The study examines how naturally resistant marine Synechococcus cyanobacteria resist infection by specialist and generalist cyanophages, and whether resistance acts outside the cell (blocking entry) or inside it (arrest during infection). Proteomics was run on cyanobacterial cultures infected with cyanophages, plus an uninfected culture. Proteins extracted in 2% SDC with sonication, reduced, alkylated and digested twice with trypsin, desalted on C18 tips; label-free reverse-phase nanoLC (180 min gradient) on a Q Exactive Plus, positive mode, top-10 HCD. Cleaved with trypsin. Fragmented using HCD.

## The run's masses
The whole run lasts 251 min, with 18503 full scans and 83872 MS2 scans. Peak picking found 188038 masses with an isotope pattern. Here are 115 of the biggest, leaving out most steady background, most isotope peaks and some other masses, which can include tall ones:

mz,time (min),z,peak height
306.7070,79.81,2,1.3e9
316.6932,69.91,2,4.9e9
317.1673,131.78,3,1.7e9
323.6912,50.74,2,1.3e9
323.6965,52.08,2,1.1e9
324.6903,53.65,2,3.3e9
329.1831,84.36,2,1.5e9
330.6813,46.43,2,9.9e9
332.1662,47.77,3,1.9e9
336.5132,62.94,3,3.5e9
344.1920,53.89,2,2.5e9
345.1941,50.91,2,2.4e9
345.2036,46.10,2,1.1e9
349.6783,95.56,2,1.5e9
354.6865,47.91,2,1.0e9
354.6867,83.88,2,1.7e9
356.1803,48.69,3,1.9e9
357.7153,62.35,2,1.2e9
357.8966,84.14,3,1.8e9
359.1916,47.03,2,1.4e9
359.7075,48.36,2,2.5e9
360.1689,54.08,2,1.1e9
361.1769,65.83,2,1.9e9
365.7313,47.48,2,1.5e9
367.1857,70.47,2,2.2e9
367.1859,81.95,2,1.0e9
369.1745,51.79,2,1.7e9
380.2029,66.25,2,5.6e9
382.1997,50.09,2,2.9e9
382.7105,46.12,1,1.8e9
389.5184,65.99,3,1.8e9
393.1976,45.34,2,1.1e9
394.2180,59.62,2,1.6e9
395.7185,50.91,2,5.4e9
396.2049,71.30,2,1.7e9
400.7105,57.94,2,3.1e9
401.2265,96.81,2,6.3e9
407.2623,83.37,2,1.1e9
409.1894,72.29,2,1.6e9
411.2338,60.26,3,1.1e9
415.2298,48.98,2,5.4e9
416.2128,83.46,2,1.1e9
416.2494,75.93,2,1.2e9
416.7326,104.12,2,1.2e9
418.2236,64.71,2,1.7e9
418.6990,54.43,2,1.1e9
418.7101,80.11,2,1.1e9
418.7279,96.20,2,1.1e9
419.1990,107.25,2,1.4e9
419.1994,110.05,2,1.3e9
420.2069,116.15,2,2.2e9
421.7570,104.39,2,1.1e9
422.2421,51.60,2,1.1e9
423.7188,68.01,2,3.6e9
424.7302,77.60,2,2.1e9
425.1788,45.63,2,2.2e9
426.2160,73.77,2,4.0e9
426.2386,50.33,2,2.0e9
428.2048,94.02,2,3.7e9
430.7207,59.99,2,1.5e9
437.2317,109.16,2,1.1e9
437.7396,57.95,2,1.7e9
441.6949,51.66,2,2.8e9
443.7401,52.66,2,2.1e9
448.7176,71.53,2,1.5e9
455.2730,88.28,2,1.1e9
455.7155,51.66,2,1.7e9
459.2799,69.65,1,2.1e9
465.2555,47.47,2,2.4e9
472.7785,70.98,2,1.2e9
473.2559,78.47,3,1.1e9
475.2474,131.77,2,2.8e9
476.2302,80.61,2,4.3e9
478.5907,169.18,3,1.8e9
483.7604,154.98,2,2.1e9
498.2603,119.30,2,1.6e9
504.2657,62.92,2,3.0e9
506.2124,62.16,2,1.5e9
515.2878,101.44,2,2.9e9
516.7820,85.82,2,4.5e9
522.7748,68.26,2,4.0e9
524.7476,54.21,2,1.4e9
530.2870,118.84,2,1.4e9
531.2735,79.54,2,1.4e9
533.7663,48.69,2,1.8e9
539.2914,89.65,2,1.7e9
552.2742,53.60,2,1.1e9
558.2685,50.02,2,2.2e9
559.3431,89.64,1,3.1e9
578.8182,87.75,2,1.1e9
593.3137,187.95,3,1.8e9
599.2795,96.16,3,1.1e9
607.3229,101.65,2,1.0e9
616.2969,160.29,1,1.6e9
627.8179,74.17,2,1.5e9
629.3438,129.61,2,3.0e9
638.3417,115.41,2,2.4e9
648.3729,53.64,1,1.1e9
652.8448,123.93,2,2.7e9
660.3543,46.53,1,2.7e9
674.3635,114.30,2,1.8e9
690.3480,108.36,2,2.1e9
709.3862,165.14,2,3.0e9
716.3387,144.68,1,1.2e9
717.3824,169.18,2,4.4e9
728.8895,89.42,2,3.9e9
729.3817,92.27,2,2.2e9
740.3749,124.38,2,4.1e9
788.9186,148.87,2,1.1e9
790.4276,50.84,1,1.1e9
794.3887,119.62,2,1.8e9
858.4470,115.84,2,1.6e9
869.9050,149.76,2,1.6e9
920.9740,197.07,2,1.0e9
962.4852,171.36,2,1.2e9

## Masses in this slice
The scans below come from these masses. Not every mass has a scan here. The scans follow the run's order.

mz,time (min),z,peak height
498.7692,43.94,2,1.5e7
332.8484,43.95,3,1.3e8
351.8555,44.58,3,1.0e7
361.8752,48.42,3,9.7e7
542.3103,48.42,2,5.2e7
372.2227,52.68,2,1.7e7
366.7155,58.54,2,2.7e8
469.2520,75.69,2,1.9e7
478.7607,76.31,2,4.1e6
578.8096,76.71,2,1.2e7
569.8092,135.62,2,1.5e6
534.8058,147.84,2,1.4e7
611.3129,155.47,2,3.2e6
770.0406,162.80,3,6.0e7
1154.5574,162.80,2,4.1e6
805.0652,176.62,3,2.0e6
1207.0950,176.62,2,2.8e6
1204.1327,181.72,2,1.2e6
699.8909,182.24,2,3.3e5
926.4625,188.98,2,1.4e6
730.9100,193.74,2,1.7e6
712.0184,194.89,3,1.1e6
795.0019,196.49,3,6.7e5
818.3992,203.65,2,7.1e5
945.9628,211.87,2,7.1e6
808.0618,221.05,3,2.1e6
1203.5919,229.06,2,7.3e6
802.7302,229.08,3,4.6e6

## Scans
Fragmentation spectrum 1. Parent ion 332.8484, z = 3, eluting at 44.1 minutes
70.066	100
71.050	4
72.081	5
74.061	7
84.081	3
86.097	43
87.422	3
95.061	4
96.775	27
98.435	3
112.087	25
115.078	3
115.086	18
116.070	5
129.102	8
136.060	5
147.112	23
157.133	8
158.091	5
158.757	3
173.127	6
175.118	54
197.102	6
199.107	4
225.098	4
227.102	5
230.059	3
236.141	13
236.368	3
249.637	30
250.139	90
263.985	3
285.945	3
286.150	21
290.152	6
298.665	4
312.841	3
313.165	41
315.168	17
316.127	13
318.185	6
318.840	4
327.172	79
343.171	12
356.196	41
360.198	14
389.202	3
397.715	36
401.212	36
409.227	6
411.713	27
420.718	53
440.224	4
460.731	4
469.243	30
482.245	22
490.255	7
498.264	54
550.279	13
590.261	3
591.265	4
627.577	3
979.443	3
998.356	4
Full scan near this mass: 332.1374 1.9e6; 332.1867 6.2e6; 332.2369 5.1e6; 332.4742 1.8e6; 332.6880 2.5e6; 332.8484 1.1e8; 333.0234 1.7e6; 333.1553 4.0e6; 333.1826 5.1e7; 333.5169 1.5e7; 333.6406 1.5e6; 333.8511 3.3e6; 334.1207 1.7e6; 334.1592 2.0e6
Best candidate: REGRPPER
ID confidence: 0.99
Alternatives: none in contention
Assignments: 175.12 [y1] | 401.21 [y3] | 498.26 [y4] | 249.64 [y4²⁺] | 356.20 [y6²⁺] | 420.72 [y7²⁺] | 286.15 [b2] | 343.17 [b3] | 250.14 [b4²⁺] | 298.67 [b5²⁺] | 411.71 [b7²⁺] | 158.09 [y1-NH3] | 482.25 [b4-NH3] | 290.15 [b5-NH3²⁺] | 327.17 [precursor-NH3³⁺] | 199.11 [internal-PE-CO] | 227.10 [internal-PE] | 440.22 [internal-EGRP] | 70.07 [immonium P] | 112.09 [immonium R-NH3]

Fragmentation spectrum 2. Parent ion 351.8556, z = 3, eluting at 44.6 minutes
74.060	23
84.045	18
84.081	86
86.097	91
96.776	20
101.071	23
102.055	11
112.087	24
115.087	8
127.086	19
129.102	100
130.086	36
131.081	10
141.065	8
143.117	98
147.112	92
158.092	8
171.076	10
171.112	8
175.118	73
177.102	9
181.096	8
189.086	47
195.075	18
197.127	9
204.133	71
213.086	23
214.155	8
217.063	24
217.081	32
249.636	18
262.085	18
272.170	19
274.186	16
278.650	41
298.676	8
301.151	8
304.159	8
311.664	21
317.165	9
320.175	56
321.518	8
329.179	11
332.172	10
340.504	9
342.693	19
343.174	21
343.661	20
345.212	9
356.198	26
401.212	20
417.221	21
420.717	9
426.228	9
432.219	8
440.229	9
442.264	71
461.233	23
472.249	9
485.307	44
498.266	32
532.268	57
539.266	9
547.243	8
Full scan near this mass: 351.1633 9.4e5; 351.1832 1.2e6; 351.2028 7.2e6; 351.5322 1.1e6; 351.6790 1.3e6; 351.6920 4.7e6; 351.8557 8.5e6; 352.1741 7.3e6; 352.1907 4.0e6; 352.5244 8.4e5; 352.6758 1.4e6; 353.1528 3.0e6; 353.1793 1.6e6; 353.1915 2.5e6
Relative to scan 1, the neutral mass is about 57.02 Da heavier. Recurring here: scan 1's y1, y3, y4, y4²⁺, y6²⁺ and y7²⁺. Moved by the same mass, divided by the ion's charge: that scan's b2 to 343.17, b4²⁺ to 278.65, b7²⁺ to 440.23.
Best candidate: [Carbamidomethyl]-REGRPPER
ID confidence: 0.85
Alternatives: none in contention
Assignments: 175.12 [y1] | 304.16 [y2] | 401.21 [y3] | 498.27 [y4] | 249.64 [y4²⁺] | 356.20 [y6²⁺] | 420.72 [y7²⁺] | 343.17 [b2] | 278.65 [b4²⁺] | 440.23 [b7²⁺] | 158.09 [y1-NH3] | 539.27 [b4-NH3] | 84.05 [immonium E-H2O] | 102.06 [immonium E] | 112.09 [immonium R-NH3]

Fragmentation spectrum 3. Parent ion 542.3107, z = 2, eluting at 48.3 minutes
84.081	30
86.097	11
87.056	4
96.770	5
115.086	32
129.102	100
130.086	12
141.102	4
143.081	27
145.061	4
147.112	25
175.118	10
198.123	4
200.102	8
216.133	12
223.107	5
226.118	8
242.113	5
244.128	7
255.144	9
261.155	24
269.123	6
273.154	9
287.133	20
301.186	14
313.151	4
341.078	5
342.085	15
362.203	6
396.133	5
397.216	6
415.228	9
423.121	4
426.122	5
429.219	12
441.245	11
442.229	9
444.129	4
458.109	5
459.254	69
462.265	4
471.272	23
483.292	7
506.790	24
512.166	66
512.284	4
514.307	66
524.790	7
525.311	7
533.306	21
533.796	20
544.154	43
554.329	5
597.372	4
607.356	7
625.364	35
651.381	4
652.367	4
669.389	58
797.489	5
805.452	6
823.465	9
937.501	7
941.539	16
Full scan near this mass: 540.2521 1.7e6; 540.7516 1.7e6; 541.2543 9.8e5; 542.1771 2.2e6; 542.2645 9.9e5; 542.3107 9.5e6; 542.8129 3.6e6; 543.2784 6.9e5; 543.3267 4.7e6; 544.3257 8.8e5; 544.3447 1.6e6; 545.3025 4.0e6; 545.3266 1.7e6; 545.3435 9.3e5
Best candidate: AAGSKPIPTNK
ID confidence: 0.99
Alternatives: none in contention
Assignments: 147.11 [y1] | 261.16 [y2] | 362.20 [y3] | 459.25 [y4] | 669.39 [y6] | 797.49 [y7] | 941.54 [y9] | 471.27 [y9²⁺] | 506.79 [y10²⁺] | 143.08 [b2] | 200.10 [b3] | 287.13 [b4] | 415.23 [b5] | 512.28 [b6] | 625.36 [b7] | 823.47 [b9] | 937.50 [b10] | 129.10 [y1-H2O] | 130.09 [y1-NH3] | 244.13 [y2-NH3] | 441.25 [y4-H2O] | 442.23 [y4-NH3] | 554.33 [y5-H2O] | 651.38 [y6-H2O] | 652.37 [y6-NH3] | 462.27 [y9-H2O²⁺] | 269.12 [b4-H2O] | 397.22 [b5-H2O] | 607.36 [b7-H2O] | 805.45 [b9-H2O] | 115.09 [a2] | 597.37 [a7] | 533.31 [precursor-H2O²⁺] | 533.80 [precursor-NH3²⁺] | 145.06 [internal-GS] | 198.12 [internal-SK-H2O] | 216.13 [internal-SK] | 255.14 [internal-GSK-H2O] | 273.15 [internal-GSK] | 313.15 [internal-PTN] | 84.08 [immonium K-NH3] | 86.10 [immonium L/I] | 87.06 [immonium N]

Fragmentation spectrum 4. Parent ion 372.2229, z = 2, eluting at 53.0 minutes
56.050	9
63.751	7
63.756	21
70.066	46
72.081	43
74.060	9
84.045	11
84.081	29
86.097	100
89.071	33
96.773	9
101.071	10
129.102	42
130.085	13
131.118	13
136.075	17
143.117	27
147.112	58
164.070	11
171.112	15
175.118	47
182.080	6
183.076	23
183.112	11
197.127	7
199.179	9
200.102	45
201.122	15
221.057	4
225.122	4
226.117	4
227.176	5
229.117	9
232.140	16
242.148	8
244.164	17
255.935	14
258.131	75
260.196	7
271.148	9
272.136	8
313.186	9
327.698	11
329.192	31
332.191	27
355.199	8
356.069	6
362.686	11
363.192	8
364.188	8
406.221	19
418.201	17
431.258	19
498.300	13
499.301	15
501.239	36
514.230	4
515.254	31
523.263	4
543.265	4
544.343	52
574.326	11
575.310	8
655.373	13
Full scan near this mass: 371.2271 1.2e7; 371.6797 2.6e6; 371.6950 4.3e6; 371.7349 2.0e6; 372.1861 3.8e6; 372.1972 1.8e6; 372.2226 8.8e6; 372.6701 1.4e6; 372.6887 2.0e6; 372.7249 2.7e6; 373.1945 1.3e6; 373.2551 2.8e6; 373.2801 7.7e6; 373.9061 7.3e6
Best candidate: AQLVGQK
ID confidence: 0.95
Alternatives: none in contention
Assignments: 147.11 [y1] | 332.19 [y3] | 431.26 [y4] | 544.34 [y5] | 200.10 [b2] | 313.19 [b3] | 129.10 [y1-H2O] | 130.09 [y1-NH3] | 655.37 [y6-NH3] | 183.08 [b2-NH3] | 72.08 [immonium V] | 84.05 [immonium Q-NH3] | 84.08 [immonium K-NH3] | 86.10 [immonium L/I] | 101.07 [immonium Q]

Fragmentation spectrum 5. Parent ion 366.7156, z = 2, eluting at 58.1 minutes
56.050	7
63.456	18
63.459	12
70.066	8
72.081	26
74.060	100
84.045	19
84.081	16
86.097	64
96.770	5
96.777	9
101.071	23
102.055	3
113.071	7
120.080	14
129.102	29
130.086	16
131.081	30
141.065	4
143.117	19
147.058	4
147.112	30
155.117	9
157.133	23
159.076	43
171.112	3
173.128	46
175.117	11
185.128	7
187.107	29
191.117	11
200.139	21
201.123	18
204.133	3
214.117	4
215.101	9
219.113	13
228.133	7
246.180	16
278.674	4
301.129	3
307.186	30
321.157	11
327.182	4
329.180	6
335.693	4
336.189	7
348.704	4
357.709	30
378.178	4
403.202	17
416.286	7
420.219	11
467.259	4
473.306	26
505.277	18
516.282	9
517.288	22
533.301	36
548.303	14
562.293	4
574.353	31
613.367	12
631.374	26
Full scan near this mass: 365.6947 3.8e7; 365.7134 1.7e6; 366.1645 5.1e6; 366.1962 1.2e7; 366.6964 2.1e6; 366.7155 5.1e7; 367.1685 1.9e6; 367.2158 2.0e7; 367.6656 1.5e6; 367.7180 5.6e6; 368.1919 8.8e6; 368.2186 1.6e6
Best candidate: TGTGGLVK
ID confidence: 0.99
Alternatives: none in contention
Assignments: 147.11 [y1] | 246.18 [y2] | 416.29 [y4] | 473.31 [y5] | 574.35 [y6] | 631.37 [y7] | 159.08 [b2] | 129.10 [y1-H2O] | 130.09 [y1-NH3] | 278.67 [y6-H2O²⁺] | 613.37 [y7-H2O] | 307.19 [y7-H2O²⁺] | 141.07 [b2-H2O] | 74.06 [a1] | 131.08 [a2] | 357.71 [precursor-H2O²⁺] | 143.12 [internal-GL-CO] | 171.11 [internal-GL] | 228.13 [internal-GGL] | 329.18 [internal-TGGL] | 72.08 [immonium V] | 84.08 [immonium K-NH3] | 86.10 [immonium L/I]

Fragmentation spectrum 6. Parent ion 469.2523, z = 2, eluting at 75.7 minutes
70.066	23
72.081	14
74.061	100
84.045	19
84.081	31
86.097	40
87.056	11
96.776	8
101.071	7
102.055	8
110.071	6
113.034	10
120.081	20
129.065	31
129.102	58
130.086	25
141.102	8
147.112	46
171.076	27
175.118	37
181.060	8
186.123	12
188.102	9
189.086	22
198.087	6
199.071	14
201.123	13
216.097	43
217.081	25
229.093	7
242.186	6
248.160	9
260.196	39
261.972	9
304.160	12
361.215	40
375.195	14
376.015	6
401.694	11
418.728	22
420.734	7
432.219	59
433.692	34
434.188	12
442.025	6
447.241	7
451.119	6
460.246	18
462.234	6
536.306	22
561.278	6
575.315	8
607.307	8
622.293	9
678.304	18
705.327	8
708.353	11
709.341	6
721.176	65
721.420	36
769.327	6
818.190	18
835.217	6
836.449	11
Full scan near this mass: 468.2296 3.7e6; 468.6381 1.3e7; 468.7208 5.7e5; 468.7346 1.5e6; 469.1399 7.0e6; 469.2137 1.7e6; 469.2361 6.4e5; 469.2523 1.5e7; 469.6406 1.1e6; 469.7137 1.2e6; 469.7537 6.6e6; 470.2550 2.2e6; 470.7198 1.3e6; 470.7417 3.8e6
Best candidate: no reliable match

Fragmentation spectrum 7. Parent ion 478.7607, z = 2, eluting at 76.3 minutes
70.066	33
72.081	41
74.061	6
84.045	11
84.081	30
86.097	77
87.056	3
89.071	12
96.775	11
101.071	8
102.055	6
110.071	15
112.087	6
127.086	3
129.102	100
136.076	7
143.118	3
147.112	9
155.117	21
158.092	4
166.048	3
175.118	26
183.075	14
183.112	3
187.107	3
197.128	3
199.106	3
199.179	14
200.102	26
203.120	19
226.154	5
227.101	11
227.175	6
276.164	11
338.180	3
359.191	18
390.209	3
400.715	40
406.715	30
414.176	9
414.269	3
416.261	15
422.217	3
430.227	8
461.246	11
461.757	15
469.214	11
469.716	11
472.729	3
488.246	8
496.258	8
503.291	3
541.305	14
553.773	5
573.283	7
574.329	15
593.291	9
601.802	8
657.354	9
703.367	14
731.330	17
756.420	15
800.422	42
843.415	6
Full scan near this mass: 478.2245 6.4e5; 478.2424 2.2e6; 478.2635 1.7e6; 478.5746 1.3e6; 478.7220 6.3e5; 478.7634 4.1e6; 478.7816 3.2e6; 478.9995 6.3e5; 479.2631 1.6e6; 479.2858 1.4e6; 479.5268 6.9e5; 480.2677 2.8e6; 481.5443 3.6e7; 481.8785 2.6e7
Best candidate: AQVNLAPDK via the M+1 peak
ID confidence: 0.60
Alternatives: none in contention
Assignments: 147.11 [y1] | 359.19 [y3] | 430.23 [y4] | 657.35 [y6] | 756.42 [y7] | 200.10 [b2] | 129.10 [y1-H2O] | 183.08 [b2-NH3] | 70.07 [immonium P] | 72.08 [immonium V] | 84.05 [immonium Q-NH3] | 84.08 [immonium K-NH3] | 86.10 [immonium L/I] | 87.06 [immonium N] | 101.07 [immonium Q]

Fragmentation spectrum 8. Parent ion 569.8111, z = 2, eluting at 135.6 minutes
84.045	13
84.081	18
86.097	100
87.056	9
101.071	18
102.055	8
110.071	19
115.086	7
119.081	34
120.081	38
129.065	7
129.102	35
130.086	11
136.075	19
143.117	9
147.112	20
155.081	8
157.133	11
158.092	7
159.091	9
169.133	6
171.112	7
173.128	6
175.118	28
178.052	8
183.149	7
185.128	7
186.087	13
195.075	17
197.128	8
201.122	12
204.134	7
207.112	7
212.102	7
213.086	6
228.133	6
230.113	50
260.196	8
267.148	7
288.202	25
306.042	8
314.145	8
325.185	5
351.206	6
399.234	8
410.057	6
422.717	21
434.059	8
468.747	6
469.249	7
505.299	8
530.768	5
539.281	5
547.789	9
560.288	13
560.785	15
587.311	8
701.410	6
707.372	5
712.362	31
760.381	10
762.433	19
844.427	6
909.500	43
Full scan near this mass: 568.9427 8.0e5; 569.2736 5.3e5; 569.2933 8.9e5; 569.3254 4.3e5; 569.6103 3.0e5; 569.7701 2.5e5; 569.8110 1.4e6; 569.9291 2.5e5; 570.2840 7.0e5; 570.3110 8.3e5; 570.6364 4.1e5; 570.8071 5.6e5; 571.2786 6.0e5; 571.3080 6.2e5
Best candidate: TQFGSITGSLK
ID confidence: 0.99
Alternatives: none in contention
Assignments: 147.11 [y1] | 260.20 [y2] | 505.30 [y5] | 762.43 [y8] | 909.50 [y9] | 230.11 [b2] | 129.10 [y1-H2O] | 130.09 [y1-NH3] | 212.10 [b2-H2O] | 213.09 [b2-NH3] | 84.05 [immonium Q-NH3] | 84.08 [immonium K-NH3] | 86.10 [immonium L/I] | 101.07 [immonium Q] | 120.08 [immonium F]

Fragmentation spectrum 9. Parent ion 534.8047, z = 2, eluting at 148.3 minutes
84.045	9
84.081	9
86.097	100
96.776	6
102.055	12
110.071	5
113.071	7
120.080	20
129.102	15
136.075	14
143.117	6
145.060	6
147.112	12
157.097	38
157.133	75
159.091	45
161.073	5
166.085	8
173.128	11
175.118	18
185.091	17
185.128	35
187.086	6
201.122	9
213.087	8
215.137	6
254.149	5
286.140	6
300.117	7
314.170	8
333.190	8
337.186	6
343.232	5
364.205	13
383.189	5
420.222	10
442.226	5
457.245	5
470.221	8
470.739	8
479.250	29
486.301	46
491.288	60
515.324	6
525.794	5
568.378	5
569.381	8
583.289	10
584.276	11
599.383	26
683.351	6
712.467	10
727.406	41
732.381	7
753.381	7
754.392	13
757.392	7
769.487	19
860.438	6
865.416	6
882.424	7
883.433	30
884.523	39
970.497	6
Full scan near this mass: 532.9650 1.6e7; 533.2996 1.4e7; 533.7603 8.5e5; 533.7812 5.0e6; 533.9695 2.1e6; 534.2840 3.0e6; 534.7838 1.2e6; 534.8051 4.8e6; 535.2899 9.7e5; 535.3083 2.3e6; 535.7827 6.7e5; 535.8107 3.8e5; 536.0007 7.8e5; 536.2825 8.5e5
Best candidate: SPN[Deamidated]GIIPTLR
ID confidence: 0.99
Alternatives: none in contention
Assignments: 175.12 [y1] | 486.30 [y4] | 599.38 [y5] | 712.47 [y6] | 769.49 [y7] | 884.52 [y8] | 491.29 [y9²⁺] | 185.09 [b2] | 300.12 [b3] | 470.22 [b5] | 157.10 [a2] | 442.23 [a5] | 525.79 [precursor-H2O²⁺] | 286.14 [internal-N[Deamidated]GI] | 383.19 [internal-PN[Deamidated]GI] | 86.10 [immonium L/I]

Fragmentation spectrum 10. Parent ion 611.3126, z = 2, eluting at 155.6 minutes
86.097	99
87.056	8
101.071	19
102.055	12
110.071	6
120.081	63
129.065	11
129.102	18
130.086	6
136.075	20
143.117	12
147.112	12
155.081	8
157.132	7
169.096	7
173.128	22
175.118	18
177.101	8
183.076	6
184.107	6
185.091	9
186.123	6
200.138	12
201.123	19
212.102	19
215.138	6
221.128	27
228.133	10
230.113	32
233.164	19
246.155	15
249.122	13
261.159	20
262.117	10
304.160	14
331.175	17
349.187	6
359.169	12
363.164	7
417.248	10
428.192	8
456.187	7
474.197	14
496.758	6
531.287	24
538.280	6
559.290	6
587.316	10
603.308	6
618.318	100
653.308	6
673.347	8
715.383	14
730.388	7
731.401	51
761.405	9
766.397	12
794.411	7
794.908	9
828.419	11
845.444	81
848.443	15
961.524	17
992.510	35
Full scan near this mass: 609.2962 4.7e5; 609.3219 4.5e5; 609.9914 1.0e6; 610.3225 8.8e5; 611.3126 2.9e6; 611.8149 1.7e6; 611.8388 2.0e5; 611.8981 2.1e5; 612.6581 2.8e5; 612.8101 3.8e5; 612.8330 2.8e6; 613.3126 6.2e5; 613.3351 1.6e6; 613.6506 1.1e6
Best candidate: GATFNLSNLRE
ID confidence: 0.99
Alternatives: none in contention
Assignments: 304.16 [y2] | 417.25 [y3] | 531.29 [y4] | 618.32 [y5] | 731.40 [y6] | 845.44 [y7] | 992.51 [y8] | 496.76 [y8²⁺] | 129.07 [b2] | 230.11 [b3] | 828.42 [y7-NH3] | 538.28 [y9-H2O²⁺] | 212.10 [b3-H2O] | 359.17 [b4-H2O] | 474.20 [b5-NH3] | 101.07 [a2] | 173.13 [internal-LS-CO] | 200.14 [internal-NL-CO] | 201.12 [internal-LS] | 221.13 [internal-TF-CO] | 228.13 [internal-NL] | 249.12 [internal-TF] | 262.12 [internal-FN] | 363.16 [internal-TFN] | 86.10 [immonium L/I] | 87.06 [immonium N] | 102.06 [immonium E] | 120.08 [immonium F]

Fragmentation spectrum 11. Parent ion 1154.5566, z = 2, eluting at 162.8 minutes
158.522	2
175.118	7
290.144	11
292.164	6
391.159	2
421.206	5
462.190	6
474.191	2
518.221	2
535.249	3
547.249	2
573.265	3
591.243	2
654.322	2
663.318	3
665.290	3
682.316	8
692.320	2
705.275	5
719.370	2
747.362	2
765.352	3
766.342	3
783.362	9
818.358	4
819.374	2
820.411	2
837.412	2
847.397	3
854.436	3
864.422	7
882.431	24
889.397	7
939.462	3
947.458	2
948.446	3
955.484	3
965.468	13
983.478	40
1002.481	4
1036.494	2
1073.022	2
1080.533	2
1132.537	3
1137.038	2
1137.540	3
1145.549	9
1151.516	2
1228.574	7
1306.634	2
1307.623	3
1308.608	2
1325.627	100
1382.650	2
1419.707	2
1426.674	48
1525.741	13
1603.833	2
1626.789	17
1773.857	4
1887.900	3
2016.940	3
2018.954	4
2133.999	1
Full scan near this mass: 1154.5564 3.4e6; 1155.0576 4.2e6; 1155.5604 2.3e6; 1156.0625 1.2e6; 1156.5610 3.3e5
Best candidate: YKENFTVTPPEIALNEGDDR
ID confidence: 0.99
Alternatives: none in contention
Assignments: 175.12 [y1] | 290.14 [y2] | 462.19 [y4] | 705.28 [y6] | 818.36 [y7] | 889.40 [y8] | 1002.48 [y9] | 1228.57 [y11] | 1325.63 [y12] | 663.32 [y12²⁺] | 1426.67 [y13] | 1525.74 [y14] | 1626.79 [y15] | 1773.86 [y16] | 1887.90 [y17] | 2016.94 [y18] | 1073.02 [y19²⁺] | 292.16 [b2] | 421.21 [b3] | 535.25 [b4] | 682.32 [b5] | 783.36 [b6] | 882.43 [b7] | 983.48 [b8] | 1080.53 [b9] | 1306.63 [b11] | 1419.71 [b12] | 1603.83 [b14] | 2018.95 [b18] | 2134.00 [b19] | 1307.62 [y12-H2O] | 1308.61 [y12-NH3] | 518.22 [b4-NH3] | 665.29 [b5-NH3] | 765.35 [b6-H2O] | 766.34 [b6-NH3] | 864.42 [b7-H2O] | 965.47 [b8-H2O] | 654.32 [a5] | 854.44 [a7] | 955.48 [a8] | 1145.55 [precursor-H2O²⁺] | 391.16 [internal-ENF]

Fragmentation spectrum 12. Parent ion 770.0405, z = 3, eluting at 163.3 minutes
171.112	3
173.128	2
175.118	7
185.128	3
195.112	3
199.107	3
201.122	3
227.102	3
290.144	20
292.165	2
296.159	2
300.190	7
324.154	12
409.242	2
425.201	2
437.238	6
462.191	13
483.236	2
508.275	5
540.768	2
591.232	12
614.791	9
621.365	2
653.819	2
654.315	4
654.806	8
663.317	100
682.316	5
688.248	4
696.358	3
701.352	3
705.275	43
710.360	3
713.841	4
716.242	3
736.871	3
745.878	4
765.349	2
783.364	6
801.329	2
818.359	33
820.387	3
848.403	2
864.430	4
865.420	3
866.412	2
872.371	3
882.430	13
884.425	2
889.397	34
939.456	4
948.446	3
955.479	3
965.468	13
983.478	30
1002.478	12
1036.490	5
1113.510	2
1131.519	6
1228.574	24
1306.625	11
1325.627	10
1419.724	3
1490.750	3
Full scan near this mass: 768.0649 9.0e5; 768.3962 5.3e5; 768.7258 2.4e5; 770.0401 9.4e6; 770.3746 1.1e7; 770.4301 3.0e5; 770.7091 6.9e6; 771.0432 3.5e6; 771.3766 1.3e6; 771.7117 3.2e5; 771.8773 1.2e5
The same neutral mass as scan 11, in a different charge state and at about the same time. Recurring here: scan 11's y4, y6, y7, y8, y9, y11, y12 and y12²⁺.
Best candidate: YKENFTVTPPEIALNEGDDR
ID confidence: 0.99
Alternatives: none in contention
Assignments: 175.12 [y1] | 290.14 [y2] | 462.19 [y4] | 591.23 [y5] | 705.28 [y6] | 818.36 [y7] | 889.40 [y8] | 1002.48 [y9] | 1131.52 [y10] | 1228.57 [y11] | 614.79 [y11²⁺] | 1325.63 [y12] | 663.32 [y12²⁺] | 713.84 [y13²⁺] | 292.17 [b2] | 682.32 [b5] | 783.36 [b6] | 882.43 [b7] | 983.48 [b8] | 540.77 [b9²⁺] | 1306.63 [b11] | 653.82 [b11²⁺] | 710.36 [b12²⁺] | 1490.75 [b13] | 745.88 [b13²⁺] | 688.25 [y6-NH3] | 801.33 [y7-NH3] | 872.37 [y8-NH3] | 1113.51 [y10-H2O] | 654.32 [y12-H2O²⁺] | 654.81 [y12-NH3²⁺] | 765.35 [b6-H2O] | 864.43 [b7-H2O] | 965.47 [b8-H2O] | 483.24 [b8-H2O²⁺] | 701.35 [b12-H2O²⁺] | 736.87 [b13-H2O²⁺] | 955.48 [a8] | 171.11 [internal-TP-CO] | 173.13 [internal-TV-CO] | 185.13 [internal-IA] | 195.11 [internal-PP] | 199.11 [internal-TP] | 201.12 [internal-TV] | 227.10 [internal-PE] | 296.16 [internal-TPP] | 324.15 [internal-PPE] | 425.20 [internal-TPPE] | 437.24 [internal-PPEI] | 508.28 [internal-PPEIA]

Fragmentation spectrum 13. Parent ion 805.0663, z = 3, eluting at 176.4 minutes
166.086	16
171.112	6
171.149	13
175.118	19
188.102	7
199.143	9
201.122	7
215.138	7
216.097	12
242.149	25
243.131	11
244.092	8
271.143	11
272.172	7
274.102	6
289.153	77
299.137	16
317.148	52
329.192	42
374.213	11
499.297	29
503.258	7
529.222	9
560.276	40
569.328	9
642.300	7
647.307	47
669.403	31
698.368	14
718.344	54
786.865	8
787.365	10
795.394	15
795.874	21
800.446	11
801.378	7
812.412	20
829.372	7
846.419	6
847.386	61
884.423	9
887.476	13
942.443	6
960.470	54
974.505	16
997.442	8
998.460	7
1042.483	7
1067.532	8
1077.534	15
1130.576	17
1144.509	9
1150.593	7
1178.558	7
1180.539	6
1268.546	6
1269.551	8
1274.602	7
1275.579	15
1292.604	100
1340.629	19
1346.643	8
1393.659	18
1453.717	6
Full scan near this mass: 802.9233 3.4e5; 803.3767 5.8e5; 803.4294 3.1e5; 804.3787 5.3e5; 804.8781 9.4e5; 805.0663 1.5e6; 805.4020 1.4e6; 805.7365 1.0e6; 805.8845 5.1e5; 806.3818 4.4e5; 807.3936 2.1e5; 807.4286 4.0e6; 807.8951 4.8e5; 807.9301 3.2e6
Best candidate: IQLDVENPSASEGILEASGEAQR
ID confidence: 0.99
Alternatives: none in contention
Assignments: 175.12 [y1] | 374.21 [y3] | 503.26 [y4] | 560.28 [y5] | 647.31 [y6] | 718.34 [y7] | 847.39 [y8] | 960.47 [y9] | 1130.58 [y11] | 1346.64 [y13] | 242.15 [b2] | 569.33 [b5] | 698.37 [b6] | 812.41 [b7] | 1067.53 [b10] | 1340.63 [b13] | 1453.72 [b14] | 829.37 [y8-H2O] | 171.11 [internal-GI] | 215.14 [internal-LE-CO] | 216.10 [internal-ASG] | 243.13 [internal-LE] | 244.09 [internal-EN] | 274.10 [internal-SEG] | 529.22 [internal-PSASEG]

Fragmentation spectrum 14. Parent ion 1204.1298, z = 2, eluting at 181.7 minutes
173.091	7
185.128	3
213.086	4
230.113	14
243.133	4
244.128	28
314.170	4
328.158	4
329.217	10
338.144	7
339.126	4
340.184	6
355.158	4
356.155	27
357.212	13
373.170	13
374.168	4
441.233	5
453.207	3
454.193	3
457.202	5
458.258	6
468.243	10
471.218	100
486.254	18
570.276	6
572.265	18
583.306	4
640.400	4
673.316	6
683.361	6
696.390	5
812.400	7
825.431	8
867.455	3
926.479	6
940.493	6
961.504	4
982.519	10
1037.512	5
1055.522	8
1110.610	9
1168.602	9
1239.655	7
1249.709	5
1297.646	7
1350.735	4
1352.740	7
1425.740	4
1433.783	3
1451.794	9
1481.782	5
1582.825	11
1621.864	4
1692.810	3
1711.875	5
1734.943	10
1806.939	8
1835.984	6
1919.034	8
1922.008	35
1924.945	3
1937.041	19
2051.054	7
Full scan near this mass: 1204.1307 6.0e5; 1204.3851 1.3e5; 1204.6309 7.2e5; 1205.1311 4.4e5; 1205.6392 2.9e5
Best candidate: TAAIEPLETEIEKPVITTPGSNP
ID confidence: 0.99
Alternatives: none in contention
Assignments: 230.11 [y2] | 374.17 [y4] | 471.22 [y5] | 572.27 [y6] | 673.32 [y7] | 982.52 [y10] | 1110.61 [y11] | 1239.66 [y12] | 1352.74 [y13] | 1481.78 [y14] | 1582.83 [y15] | 1711.88 [y16] | 1922.01 [y18] | 961.50 [y18²⁺] | 2051.05 [y19] | 173.09 [b2] | 244.13 [b3] | 357.21 [b4] | 486.25 [b5] | 583.31 [b6] | 696.39 [b7] | 825.43 [b8] | 926.48 [b9] | 1055.52 [b10] | 1168.60 [b11] | 1297.65 [b12] | 1425.74 [b13] | 1621.86 [b15] | 1734.94 [b16] | 1835.98 [b17] | 1937.04 [b18] | 213.09 [y2-NH3] | 356.16 [y4-H2O] | 453.21 [y5-H2O] | 454.19 [y5-NH3] | 867.46 [y9-H2O] | 1806.94 [y17-H2O] | 468.24 [b5-H2O] | 1037.51 [b10-H2O] | 1919.03 [b18-H2O] | 329.22 [a4] | 458.26 [a5] | 185.13 [internal-AI] | 243.13 [internal-IE] | 314.17 [internal-AIE] | 340.18 [internal-IEP] | 441.23 [internal-PLET] | 570.28 [internal-PLETE] | 683.36 [internal-PLETEI]

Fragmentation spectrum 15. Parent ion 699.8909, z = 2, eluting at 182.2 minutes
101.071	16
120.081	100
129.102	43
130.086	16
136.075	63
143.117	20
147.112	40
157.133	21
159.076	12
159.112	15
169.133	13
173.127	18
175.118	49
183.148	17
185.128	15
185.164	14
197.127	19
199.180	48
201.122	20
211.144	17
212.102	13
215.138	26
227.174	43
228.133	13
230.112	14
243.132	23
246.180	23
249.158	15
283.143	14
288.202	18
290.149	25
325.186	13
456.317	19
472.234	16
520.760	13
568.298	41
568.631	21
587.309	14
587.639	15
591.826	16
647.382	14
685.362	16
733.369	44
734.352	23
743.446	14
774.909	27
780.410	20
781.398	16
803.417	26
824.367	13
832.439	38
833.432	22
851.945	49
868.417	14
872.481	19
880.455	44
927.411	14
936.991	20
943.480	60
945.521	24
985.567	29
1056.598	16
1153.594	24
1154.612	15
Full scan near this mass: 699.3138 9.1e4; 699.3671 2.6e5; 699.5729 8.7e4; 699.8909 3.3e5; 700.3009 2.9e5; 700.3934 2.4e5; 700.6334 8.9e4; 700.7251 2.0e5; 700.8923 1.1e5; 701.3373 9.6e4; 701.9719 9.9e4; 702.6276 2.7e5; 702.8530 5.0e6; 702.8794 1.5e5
Best candidate: RFDTFIYPLVK
ID confidence: 0.95
Alternatives: none in contention
Assignments: 147.11 [y1] | 246.18 [y2] | 456.32 [y4] | 780.41 [b6] | 943.48 [b7] | 472.23 [b7²⁺] | 520.76 [b8²⁺] | 1153.59 [b9] | 129.10 [y1-H2O] | 130.09 [y1-NH3] | 568.30 [b9-H2O²⁺] | 120.08 [immonium F] | 136.08 [immonium Y]

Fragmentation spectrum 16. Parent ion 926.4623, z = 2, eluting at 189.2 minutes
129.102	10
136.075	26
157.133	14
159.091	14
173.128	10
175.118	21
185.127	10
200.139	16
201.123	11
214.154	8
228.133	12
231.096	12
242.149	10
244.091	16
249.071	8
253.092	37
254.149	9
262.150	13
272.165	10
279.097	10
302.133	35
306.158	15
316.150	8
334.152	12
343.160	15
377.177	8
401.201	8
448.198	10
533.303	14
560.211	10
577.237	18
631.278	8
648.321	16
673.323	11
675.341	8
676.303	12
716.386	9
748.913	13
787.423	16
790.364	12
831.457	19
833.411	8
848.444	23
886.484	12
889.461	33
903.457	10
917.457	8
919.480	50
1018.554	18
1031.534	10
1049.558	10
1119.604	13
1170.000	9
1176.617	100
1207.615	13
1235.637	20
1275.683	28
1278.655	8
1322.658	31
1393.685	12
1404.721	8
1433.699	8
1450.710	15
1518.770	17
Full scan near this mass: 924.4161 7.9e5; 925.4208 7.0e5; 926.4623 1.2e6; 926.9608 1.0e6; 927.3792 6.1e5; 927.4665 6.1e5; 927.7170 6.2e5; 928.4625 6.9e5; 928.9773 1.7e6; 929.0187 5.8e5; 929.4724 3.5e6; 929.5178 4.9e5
Best candidate: WFNEVGTVASIDTSGIR
ID confidence: 0.99
Alternatives: none in contention
Assignments: 175.12 [y1] | 533.30 [y5] | 648.32 [y6] | 848.44 [y8] | 919.48 [y9] | 1018.55 [y10] | 1119.60 [y11] | 1176.62 [y12] | 1275.68 [y13] | 1404.72 [y14] | 1518.77 [y15] | 833.41 [y16²⁺] | 334.15 [b2] | 448.20 [b3] | 577.24 [b4] | 676.30 [b5] | 560.21 [b4-NH3] | 306.16 [a2] | 917.46 [precursor-H2O²⁺] | 173.13 [internal-TV-CO] | 201.12 [internal-TV] | 244.09 [internal-NE] | 316.15 [internal-SID] | 343.16 [internal-NEV] | 159.09 [immonium W]

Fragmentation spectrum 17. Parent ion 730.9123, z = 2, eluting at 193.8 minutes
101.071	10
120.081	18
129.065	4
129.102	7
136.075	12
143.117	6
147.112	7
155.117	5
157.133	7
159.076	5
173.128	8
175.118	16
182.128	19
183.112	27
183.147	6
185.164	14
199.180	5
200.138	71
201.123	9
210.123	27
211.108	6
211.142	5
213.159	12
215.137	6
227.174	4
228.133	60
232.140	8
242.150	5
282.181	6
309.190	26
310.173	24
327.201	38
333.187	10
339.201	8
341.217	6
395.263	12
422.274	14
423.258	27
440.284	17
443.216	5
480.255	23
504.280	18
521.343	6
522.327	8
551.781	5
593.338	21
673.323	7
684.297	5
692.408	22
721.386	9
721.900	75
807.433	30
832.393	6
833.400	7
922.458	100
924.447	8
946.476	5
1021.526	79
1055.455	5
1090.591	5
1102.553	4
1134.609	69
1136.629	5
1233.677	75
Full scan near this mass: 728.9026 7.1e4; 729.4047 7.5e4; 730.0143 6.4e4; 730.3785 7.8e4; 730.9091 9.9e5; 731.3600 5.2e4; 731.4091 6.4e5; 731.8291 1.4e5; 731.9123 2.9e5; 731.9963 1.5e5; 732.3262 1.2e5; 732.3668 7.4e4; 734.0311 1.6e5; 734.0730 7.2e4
Best candidate: QVVLVDDVIFTGR
ID confidence: 0.90
Alternatives: none in contention
Assignments: 175.12 [y1] | 232.14 [y2] | 333.19 [y3] | 480.26 [y4] | 593.34 [y5] | 692.41 [y6] | 807.43 [y7] | 922.46 [y8] | 1021.53 [y9] | 1134.61 [y10] | 1233.68 [y11] | 228.13 [b2] | 327.20 [b3] | 440.28 [b4] | 210.12 [b2-H2O] | 211.11 [b2-NH3] | 309.19 [b3-H2O] | 310.17 [b3-NH3] | 422.27 [b4-H2O] | 423.26 [b4-NH3] | 521.34 [b5-H2O] | 522.33 [b5-NH3] | 101.07 [a1] | 200.14 [a2] | 721.90 [precursor-H2O²⁺] | 159.08 [internal-TG] | 185.16 [internal-VL-CO] | 213.16 [internal-VL] | 120.08 [immonium F]

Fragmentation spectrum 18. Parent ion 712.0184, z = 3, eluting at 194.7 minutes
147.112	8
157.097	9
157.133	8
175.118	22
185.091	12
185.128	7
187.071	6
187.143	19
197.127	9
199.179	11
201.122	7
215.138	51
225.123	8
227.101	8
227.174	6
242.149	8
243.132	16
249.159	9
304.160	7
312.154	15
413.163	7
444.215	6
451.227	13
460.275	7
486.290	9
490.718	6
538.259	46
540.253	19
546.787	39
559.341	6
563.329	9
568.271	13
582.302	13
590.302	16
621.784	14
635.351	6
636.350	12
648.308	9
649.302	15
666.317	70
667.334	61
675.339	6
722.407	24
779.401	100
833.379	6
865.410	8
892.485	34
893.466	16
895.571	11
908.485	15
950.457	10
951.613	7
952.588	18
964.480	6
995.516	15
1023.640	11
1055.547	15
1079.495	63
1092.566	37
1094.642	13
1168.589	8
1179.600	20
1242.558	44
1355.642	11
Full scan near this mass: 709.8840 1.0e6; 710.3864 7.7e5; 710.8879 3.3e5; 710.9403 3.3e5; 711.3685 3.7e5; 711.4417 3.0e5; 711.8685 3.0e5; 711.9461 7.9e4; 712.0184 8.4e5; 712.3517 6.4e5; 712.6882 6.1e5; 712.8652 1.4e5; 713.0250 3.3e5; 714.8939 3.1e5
Best candidate: TITHDVPEGEYILQSFER
ID confidence: 0.99
Alternatives: none in contention
Assignments: 175.12 [y1] | 304.16 [y2] | 451.23 [y3] | 538.26 [y4] | 666.32 [y5] | 779.40 [y6] | 892.49 [y7] | 1055.55 [y8] | 215.14 [b2] | 568.27 [b5] | 667.33 [b6] | 950.46 [b9] | 1079.50 [b10] | 540.25 [b10²⁺] | 1242.56 [b11] | 621.78 [b11²⁺] | 1355.64 [b12] | 648.31 [y5-H2O] | 197.13 [b2-H2O] | 187.14 [a2] | 187.07 [internal-EG] | 199.18 [internal-IL-CO] | 227.10 [internal-PE] | 227.17 [internal-IL] | 242.15 [internal-LQ] | 312.15 [internal-DVP] | 413.16 [internal-PEGE]

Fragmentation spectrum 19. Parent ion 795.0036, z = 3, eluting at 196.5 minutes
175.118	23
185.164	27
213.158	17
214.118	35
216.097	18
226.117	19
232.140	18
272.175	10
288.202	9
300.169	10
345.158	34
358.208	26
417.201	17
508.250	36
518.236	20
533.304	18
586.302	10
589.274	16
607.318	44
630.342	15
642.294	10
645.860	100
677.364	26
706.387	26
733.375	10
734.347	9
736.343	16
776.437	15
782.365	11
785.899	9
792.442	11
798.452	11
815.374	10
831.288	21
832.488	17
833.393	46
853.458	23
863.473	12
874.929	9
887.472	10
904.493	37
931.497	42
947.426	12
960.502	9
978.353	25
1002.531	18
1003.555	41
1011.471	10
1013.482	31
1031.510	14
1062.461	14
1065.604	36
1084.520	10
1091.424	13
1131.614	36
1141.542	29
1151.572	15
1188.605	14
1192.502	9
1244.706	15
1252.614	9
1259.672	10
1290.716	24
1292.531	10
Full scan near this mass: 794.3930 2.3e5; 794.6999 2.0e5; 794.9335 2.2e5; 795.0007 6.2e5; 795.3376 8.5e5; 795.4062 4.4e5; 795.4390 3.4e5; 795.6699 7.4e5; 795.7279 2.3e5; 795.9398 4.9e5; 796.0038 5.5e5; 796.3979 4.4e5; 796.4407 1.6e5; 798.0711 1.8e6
Best candidate: EC[Carbamidomethyl]HC[Carbamidomethyl]MLFLTEDNPFAC[Carbamidomethyl]PNK
ID confidence: 0.99
Alternatives: none in contention
Assignments: 358.21 [y3] | 518.24 [y4] | 589.27 [y5] | 736.34 [y6] | 833.39 [y7] | 417.20 [y7²⁺] | 947.43 [y8] | 1062.46 [y9] | 1292.53 [y11] | 831.29 [b6] | 978.35 [b7] | 1091.42 [b8] | 1192.50 [b9]

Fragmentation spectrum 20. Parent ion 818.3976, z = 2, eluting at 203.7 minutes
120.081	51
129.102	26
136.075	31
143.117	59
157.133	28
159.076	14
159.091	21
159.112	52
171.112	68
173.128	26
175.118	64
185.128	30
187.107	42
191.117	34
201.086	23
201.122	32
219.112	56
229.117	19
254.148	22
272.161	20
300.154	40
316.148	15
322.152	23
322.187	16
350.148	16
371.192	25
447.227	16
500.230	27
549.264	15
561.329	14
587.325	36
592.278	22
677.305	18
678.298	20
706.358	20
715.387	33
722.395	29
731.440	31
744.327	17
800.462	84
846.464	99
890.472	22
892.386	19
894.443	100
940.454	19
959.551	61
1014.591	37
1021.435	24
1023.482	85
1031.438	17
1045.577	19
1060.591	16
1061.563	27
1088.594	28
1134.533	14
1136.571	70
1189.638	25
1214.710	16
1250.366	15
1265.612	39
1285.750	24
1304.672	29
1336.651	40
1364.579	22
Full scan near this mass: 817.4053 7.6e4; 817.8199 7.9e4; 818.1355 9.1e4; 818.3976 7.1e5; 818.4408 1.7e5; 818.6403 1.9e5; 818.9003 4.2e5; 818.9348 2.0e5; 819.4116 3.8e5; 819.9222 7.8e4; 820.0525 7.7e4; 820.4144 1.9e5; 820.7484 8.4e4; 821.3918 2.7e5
Best candidate: AVEAELEGDTWLFR
ID confidence: 0.90
Alternatives: none in contention
Assignments: 175.12 [y1] | 322.19 [y2] | 722.40 [y5] | 894.44 [y7] | 1023.48 [y8] | 1136.57 [y9] | 1265.61 [y10] | 1336.65 [y11] | 171.11 [b2] | 300.15 [b3] | 371.19 [b4] | 500.23 [b5] | 143.12 [a2] | 272.16 [a3] | 120.08 [immonium F] | 159.09 [immonium W]

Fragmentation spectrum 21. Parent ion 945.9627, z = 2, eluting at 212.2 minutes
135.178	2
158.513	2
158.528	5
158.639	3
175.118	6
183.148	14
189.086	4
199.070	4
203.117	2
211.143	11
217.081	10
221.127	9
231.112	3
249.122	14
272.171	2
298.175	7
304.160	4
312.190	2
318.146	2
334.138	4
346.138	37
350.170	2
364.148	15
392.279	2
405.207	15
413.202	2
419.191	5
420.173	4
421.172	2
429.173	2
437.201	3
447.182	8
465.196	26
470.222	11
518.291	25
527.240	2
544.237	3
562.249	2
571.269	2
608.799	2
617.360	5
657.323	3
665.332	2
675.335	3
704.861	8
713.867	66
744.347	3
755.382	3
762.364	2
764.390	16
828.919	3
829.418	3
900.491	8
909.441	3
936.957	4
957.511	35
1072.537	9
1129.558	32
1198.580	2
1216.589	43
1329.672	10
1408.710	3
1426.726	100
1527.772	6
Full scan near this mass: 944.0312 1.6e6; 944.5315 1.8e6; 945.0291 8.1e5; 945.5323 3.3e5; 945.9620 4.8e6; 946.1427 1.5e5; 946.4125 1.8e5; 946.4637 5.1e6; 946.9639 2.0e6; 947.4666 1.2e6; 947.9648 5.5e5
Best candidate: DTFTPLSGDGPWVLTER
ID confidence: 0.99
Alternatives: none in contention
Assignments: 175.12 [y1] | 304.16 [y2] | 405.21 [y3] | 518.29 [y4] | 617.36 [y5] | 900.49 [y7] | 957.51 [y8] | 1072.54 [y9] | 1129.56 [y10] | 1216.59 [y11] | 608.80 [y11²⁺] | 1329.67 [y12] | 1426.73 [y13] | 713.87 [y13²⁺] | 1527.77 [y14] | 764.39 [y14²⁺] | 217.08 [b2] | 364.15 [b3] | 465.20 [b4] | 562.25 [b5] | 675.34 [b6] | 762.36 [b7] | 1198.58 [y11-H2O] | 1408.71 [y13-H2O] | 704.86 [y13-H2O²⁺] | 755.38 [y14-H2O²⁺] | 828.92 [y15-H2O²⁺] | 829.42 [y15-NH3²⁺] | 199.07 [b2-H2O] | 346.14 [b3-H2O] | 447.18 [b4-H2O] | 544.24 [b5-H2O] | 657.32 [b6-H2O] | 744.35 [b7-H2O] | 189.09 [a2] | 437.20 [a4] | 936.96 [precursor-H2O²⁺] | 183.15 [internal-PL-CO] | 211.14 [internal-PL] | 221.13 [internal-TF-CO] | 231.11 [internal-TF-H2O] | 249.12 [internal-TF] | 298.18 [internal-PLS] | 312.19 [internal-TPL] | 350.17 [internal-TFT] | 470.22 [internal-PLSGD] | 527.24 [internal-PLSGDG]

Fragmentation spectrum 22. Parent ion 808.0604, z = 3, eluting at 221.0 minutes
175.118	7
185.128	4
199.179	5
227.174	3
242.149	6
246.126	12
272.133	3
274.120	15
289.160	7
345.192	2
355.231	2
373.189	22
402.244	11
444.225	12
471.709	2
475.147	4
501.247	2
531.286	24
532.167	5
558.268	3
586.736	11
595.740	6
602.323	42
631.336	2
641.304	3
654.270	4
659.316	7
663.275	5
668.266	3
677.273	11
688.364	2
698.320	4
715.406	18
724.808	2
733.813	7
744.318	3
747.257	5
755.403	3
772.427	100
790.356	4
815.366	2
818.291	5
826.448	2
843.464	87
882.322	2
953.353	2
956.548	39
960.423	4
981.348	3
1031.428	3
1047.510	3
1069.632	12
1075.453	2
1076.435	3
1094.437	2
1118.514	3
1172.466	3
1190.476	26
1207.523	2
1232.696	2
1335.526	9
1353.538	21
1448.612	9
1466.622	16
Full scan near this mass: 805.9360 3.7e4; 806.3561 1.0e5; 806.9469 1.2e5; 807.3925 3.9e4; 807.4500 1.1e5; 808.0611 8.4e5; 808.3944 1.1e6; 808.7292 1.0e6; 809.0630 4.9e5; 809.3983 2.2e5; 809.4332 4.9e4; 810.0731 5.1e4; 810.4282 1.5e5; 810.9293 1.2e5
Best candidate: C[Carbamidomethyl]LVAGGTGPM[Oxidation]DDYLIAGLAEINR
ID confidence: 0.95
Alternatives: none in contention
Assignments: 175.12 [y1] | 289.16 [y2] | 402.24 [y3] | 531.29 [y4] | 602.32 [y5] | 715.41 [y6] | 772.43 [y7] | 843.46 [y8] | 956.55 [y9] | 1069.63 [y10] | 1232.70 [y11] | 274.12 [b2] | 373.19 [b3] | 444.23 [b4] | 501.25 [b5] | 558.27 [b6] | 659.32 [b7] | 960.42 [b10] | 1075.45 [b11] | 1190.48 [b12] | 1353.54 [b13] | 1466.62 [b14] | 272.13 [y2-NH3] | 755.40 [y7-NH3] | 641.30 [b7-H2O] | 698.32 [b8-H2O] | 1172.47 [b12-H2O] | 1335.53 [b13-H2O] | 1448.61 [b14-H2O] | 246.13 [a2] | 345.19 [a3] | 185.13 [internal-IA] | 199.18 [internal-LI-CO] | 227.17 [internal-LI] | 242.15 [internal-IAG] | 355.23 [internal-LIAG] | 475.15 [internal-PM[Oxidation]DD]

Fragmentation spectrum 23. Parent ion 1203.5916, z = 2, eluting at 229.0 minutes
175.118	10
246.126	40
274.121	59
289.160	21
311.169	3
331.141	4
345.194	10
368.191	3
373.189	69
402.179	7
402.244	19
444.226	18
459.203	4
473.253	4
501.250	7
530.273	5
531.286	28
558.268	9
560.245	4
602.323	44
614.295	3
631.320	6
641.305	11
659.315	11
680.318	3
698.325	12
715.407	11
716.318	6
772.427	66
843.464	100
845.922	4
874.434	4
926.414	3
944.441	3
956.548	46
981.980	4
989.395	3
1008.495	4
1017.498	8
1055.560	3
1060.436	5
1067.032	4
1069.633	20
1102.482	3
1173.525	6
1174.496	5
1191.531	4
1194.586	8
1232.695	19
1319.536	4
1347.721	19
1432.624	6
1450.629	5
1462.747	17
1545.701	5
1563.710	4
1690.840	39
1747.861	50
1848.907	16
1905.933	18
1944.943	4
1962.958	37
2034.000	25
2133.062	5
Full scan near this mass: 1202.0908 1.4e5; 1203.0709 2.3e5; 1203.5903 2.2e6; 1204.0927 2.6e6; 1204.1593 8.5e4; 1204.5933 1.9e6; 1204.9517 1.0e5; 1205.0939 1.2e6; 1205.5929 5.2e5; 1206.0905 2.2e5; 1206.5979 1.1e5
Relative to scan 22, this peptide measures about 15.99 Da lighter. Shared peaks include scan 22's y4, y5, y6, y7, y8, y9, y10 and y11. Shifted by that mass: that scan's b14 to 1450.63.
Best candidate: C[Carbamidomethyl]LVAGGTGPMDDYLIAGLAEINR
ID confidence: 0.99
Alternatives: none in contention
Assignments: 175.12 [y1] | 289.16 [y2] | 402.24 [y3] | 531.29 [y4] | 602.32 [y5] | 715.41 [y6] | 772.43 [y7] | 843.46 [y8] | 956.55 [y9] | 1069.63 [y10] | 1232.70 [y11] | 1347.72 [y12] | 1462.75 [y13] | 1690.84 [y15] | 845.92 [y15²⁺] | 1747.86 [y16] | 874.43 [y16²⁺] | 1848.91 [y17] | 1905.93 [y18] | 1962.96 [y19] | 981.98 [y19²⁺] | 2034.00 [y20] | 1017.50 [y20²⁺] | 2133.06 [y21] | 1067.03 [y21²⁺] | 274.12 [b2] | 373.19 [b3] | 444.23 [b4] | 501.25 [b5] | 558.27 [b6] | 659.32 [b7] | 1450.63 [b14] | 1563.71 [b15] | 1944.94 [y19-H2O] | 1008.50 [y20-H2O²⁺] | 641.31 [b7-H2O] | 698.33 [b8-H2O] | 926.41 [b10-H2O] | 1319.54 [b13-H2O] | 1432.62 [b14-H2O] | 1545.70 [b15-H2O] | 246.13 [a2] | 345.19 [a3] | 473.25 [a5] | 530.27 [a6] | 631.32 [a7] | 1194.59 [precursor-H2O²⁺]

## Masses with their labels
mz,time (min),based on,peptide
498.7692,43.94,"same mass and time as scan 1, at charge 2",REGRPPER
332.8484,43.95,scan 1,REGRPPER
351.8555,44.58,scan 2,[Carbamidomethyl]-REGRPPER
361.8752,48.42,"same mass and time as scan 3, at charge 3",AAGSKPIPTNK
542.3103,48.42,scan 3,AAGSKPIPTNK
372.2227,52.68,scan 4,AQLVGQK
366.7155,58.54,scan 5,TGTGGLVK
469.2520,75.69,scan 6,unassigned
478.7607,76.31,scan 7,AQVNLAPDK via the M+1 peak (uncertain)
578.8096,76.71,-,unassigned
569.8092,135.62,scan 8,TQFGSITGSLK
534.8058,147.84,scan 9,SPN[Deamidated]GIIPTLR
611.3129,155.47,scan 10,GATFNLSNLRE
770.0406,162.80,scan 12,YKENFTVTPPEIALNEGDDR
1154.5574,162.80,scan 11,YKENFTVTPPEIALNEGDDR
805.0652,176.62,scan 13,IQLDVENPSASEGILEASGEAQR
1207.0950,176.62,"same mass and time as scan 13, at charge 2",IQLDVENPSASEGILEASGEAQR
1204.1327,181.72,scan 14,TAAIEPLETEIEKPVITTPGSNP
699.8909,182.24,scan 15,RFDTFIYPLVK
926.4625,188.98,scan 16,WFNEVGTVASIDTSGIR
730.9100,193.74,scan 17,QVVLVDDVIFTGR
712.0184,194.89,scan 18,TITHDVPEGEYILQSFER
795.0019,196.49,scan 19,EC[Carbamidomethyl]HC[Carbamidomethyl]MLFLTEDNPFAC[Carbamidomethyl]PNK
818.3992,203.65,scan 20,AVEAELEGDTWLFR
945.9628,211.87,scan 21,DTFTPLSGDGPWVLTER
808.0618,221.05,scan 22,C[Carbamidomethyl]LVAGGTGPM[Oxidation]DDYLIAGLAEINR
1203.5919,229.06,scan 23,C[Carbamidomethyl]LVAGGTGPMDDYLIAGLAEINR
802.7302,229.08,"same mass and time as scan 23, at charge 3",C[Carbamidomethyl]LVAGGTGPMDDYLIAGLAEINR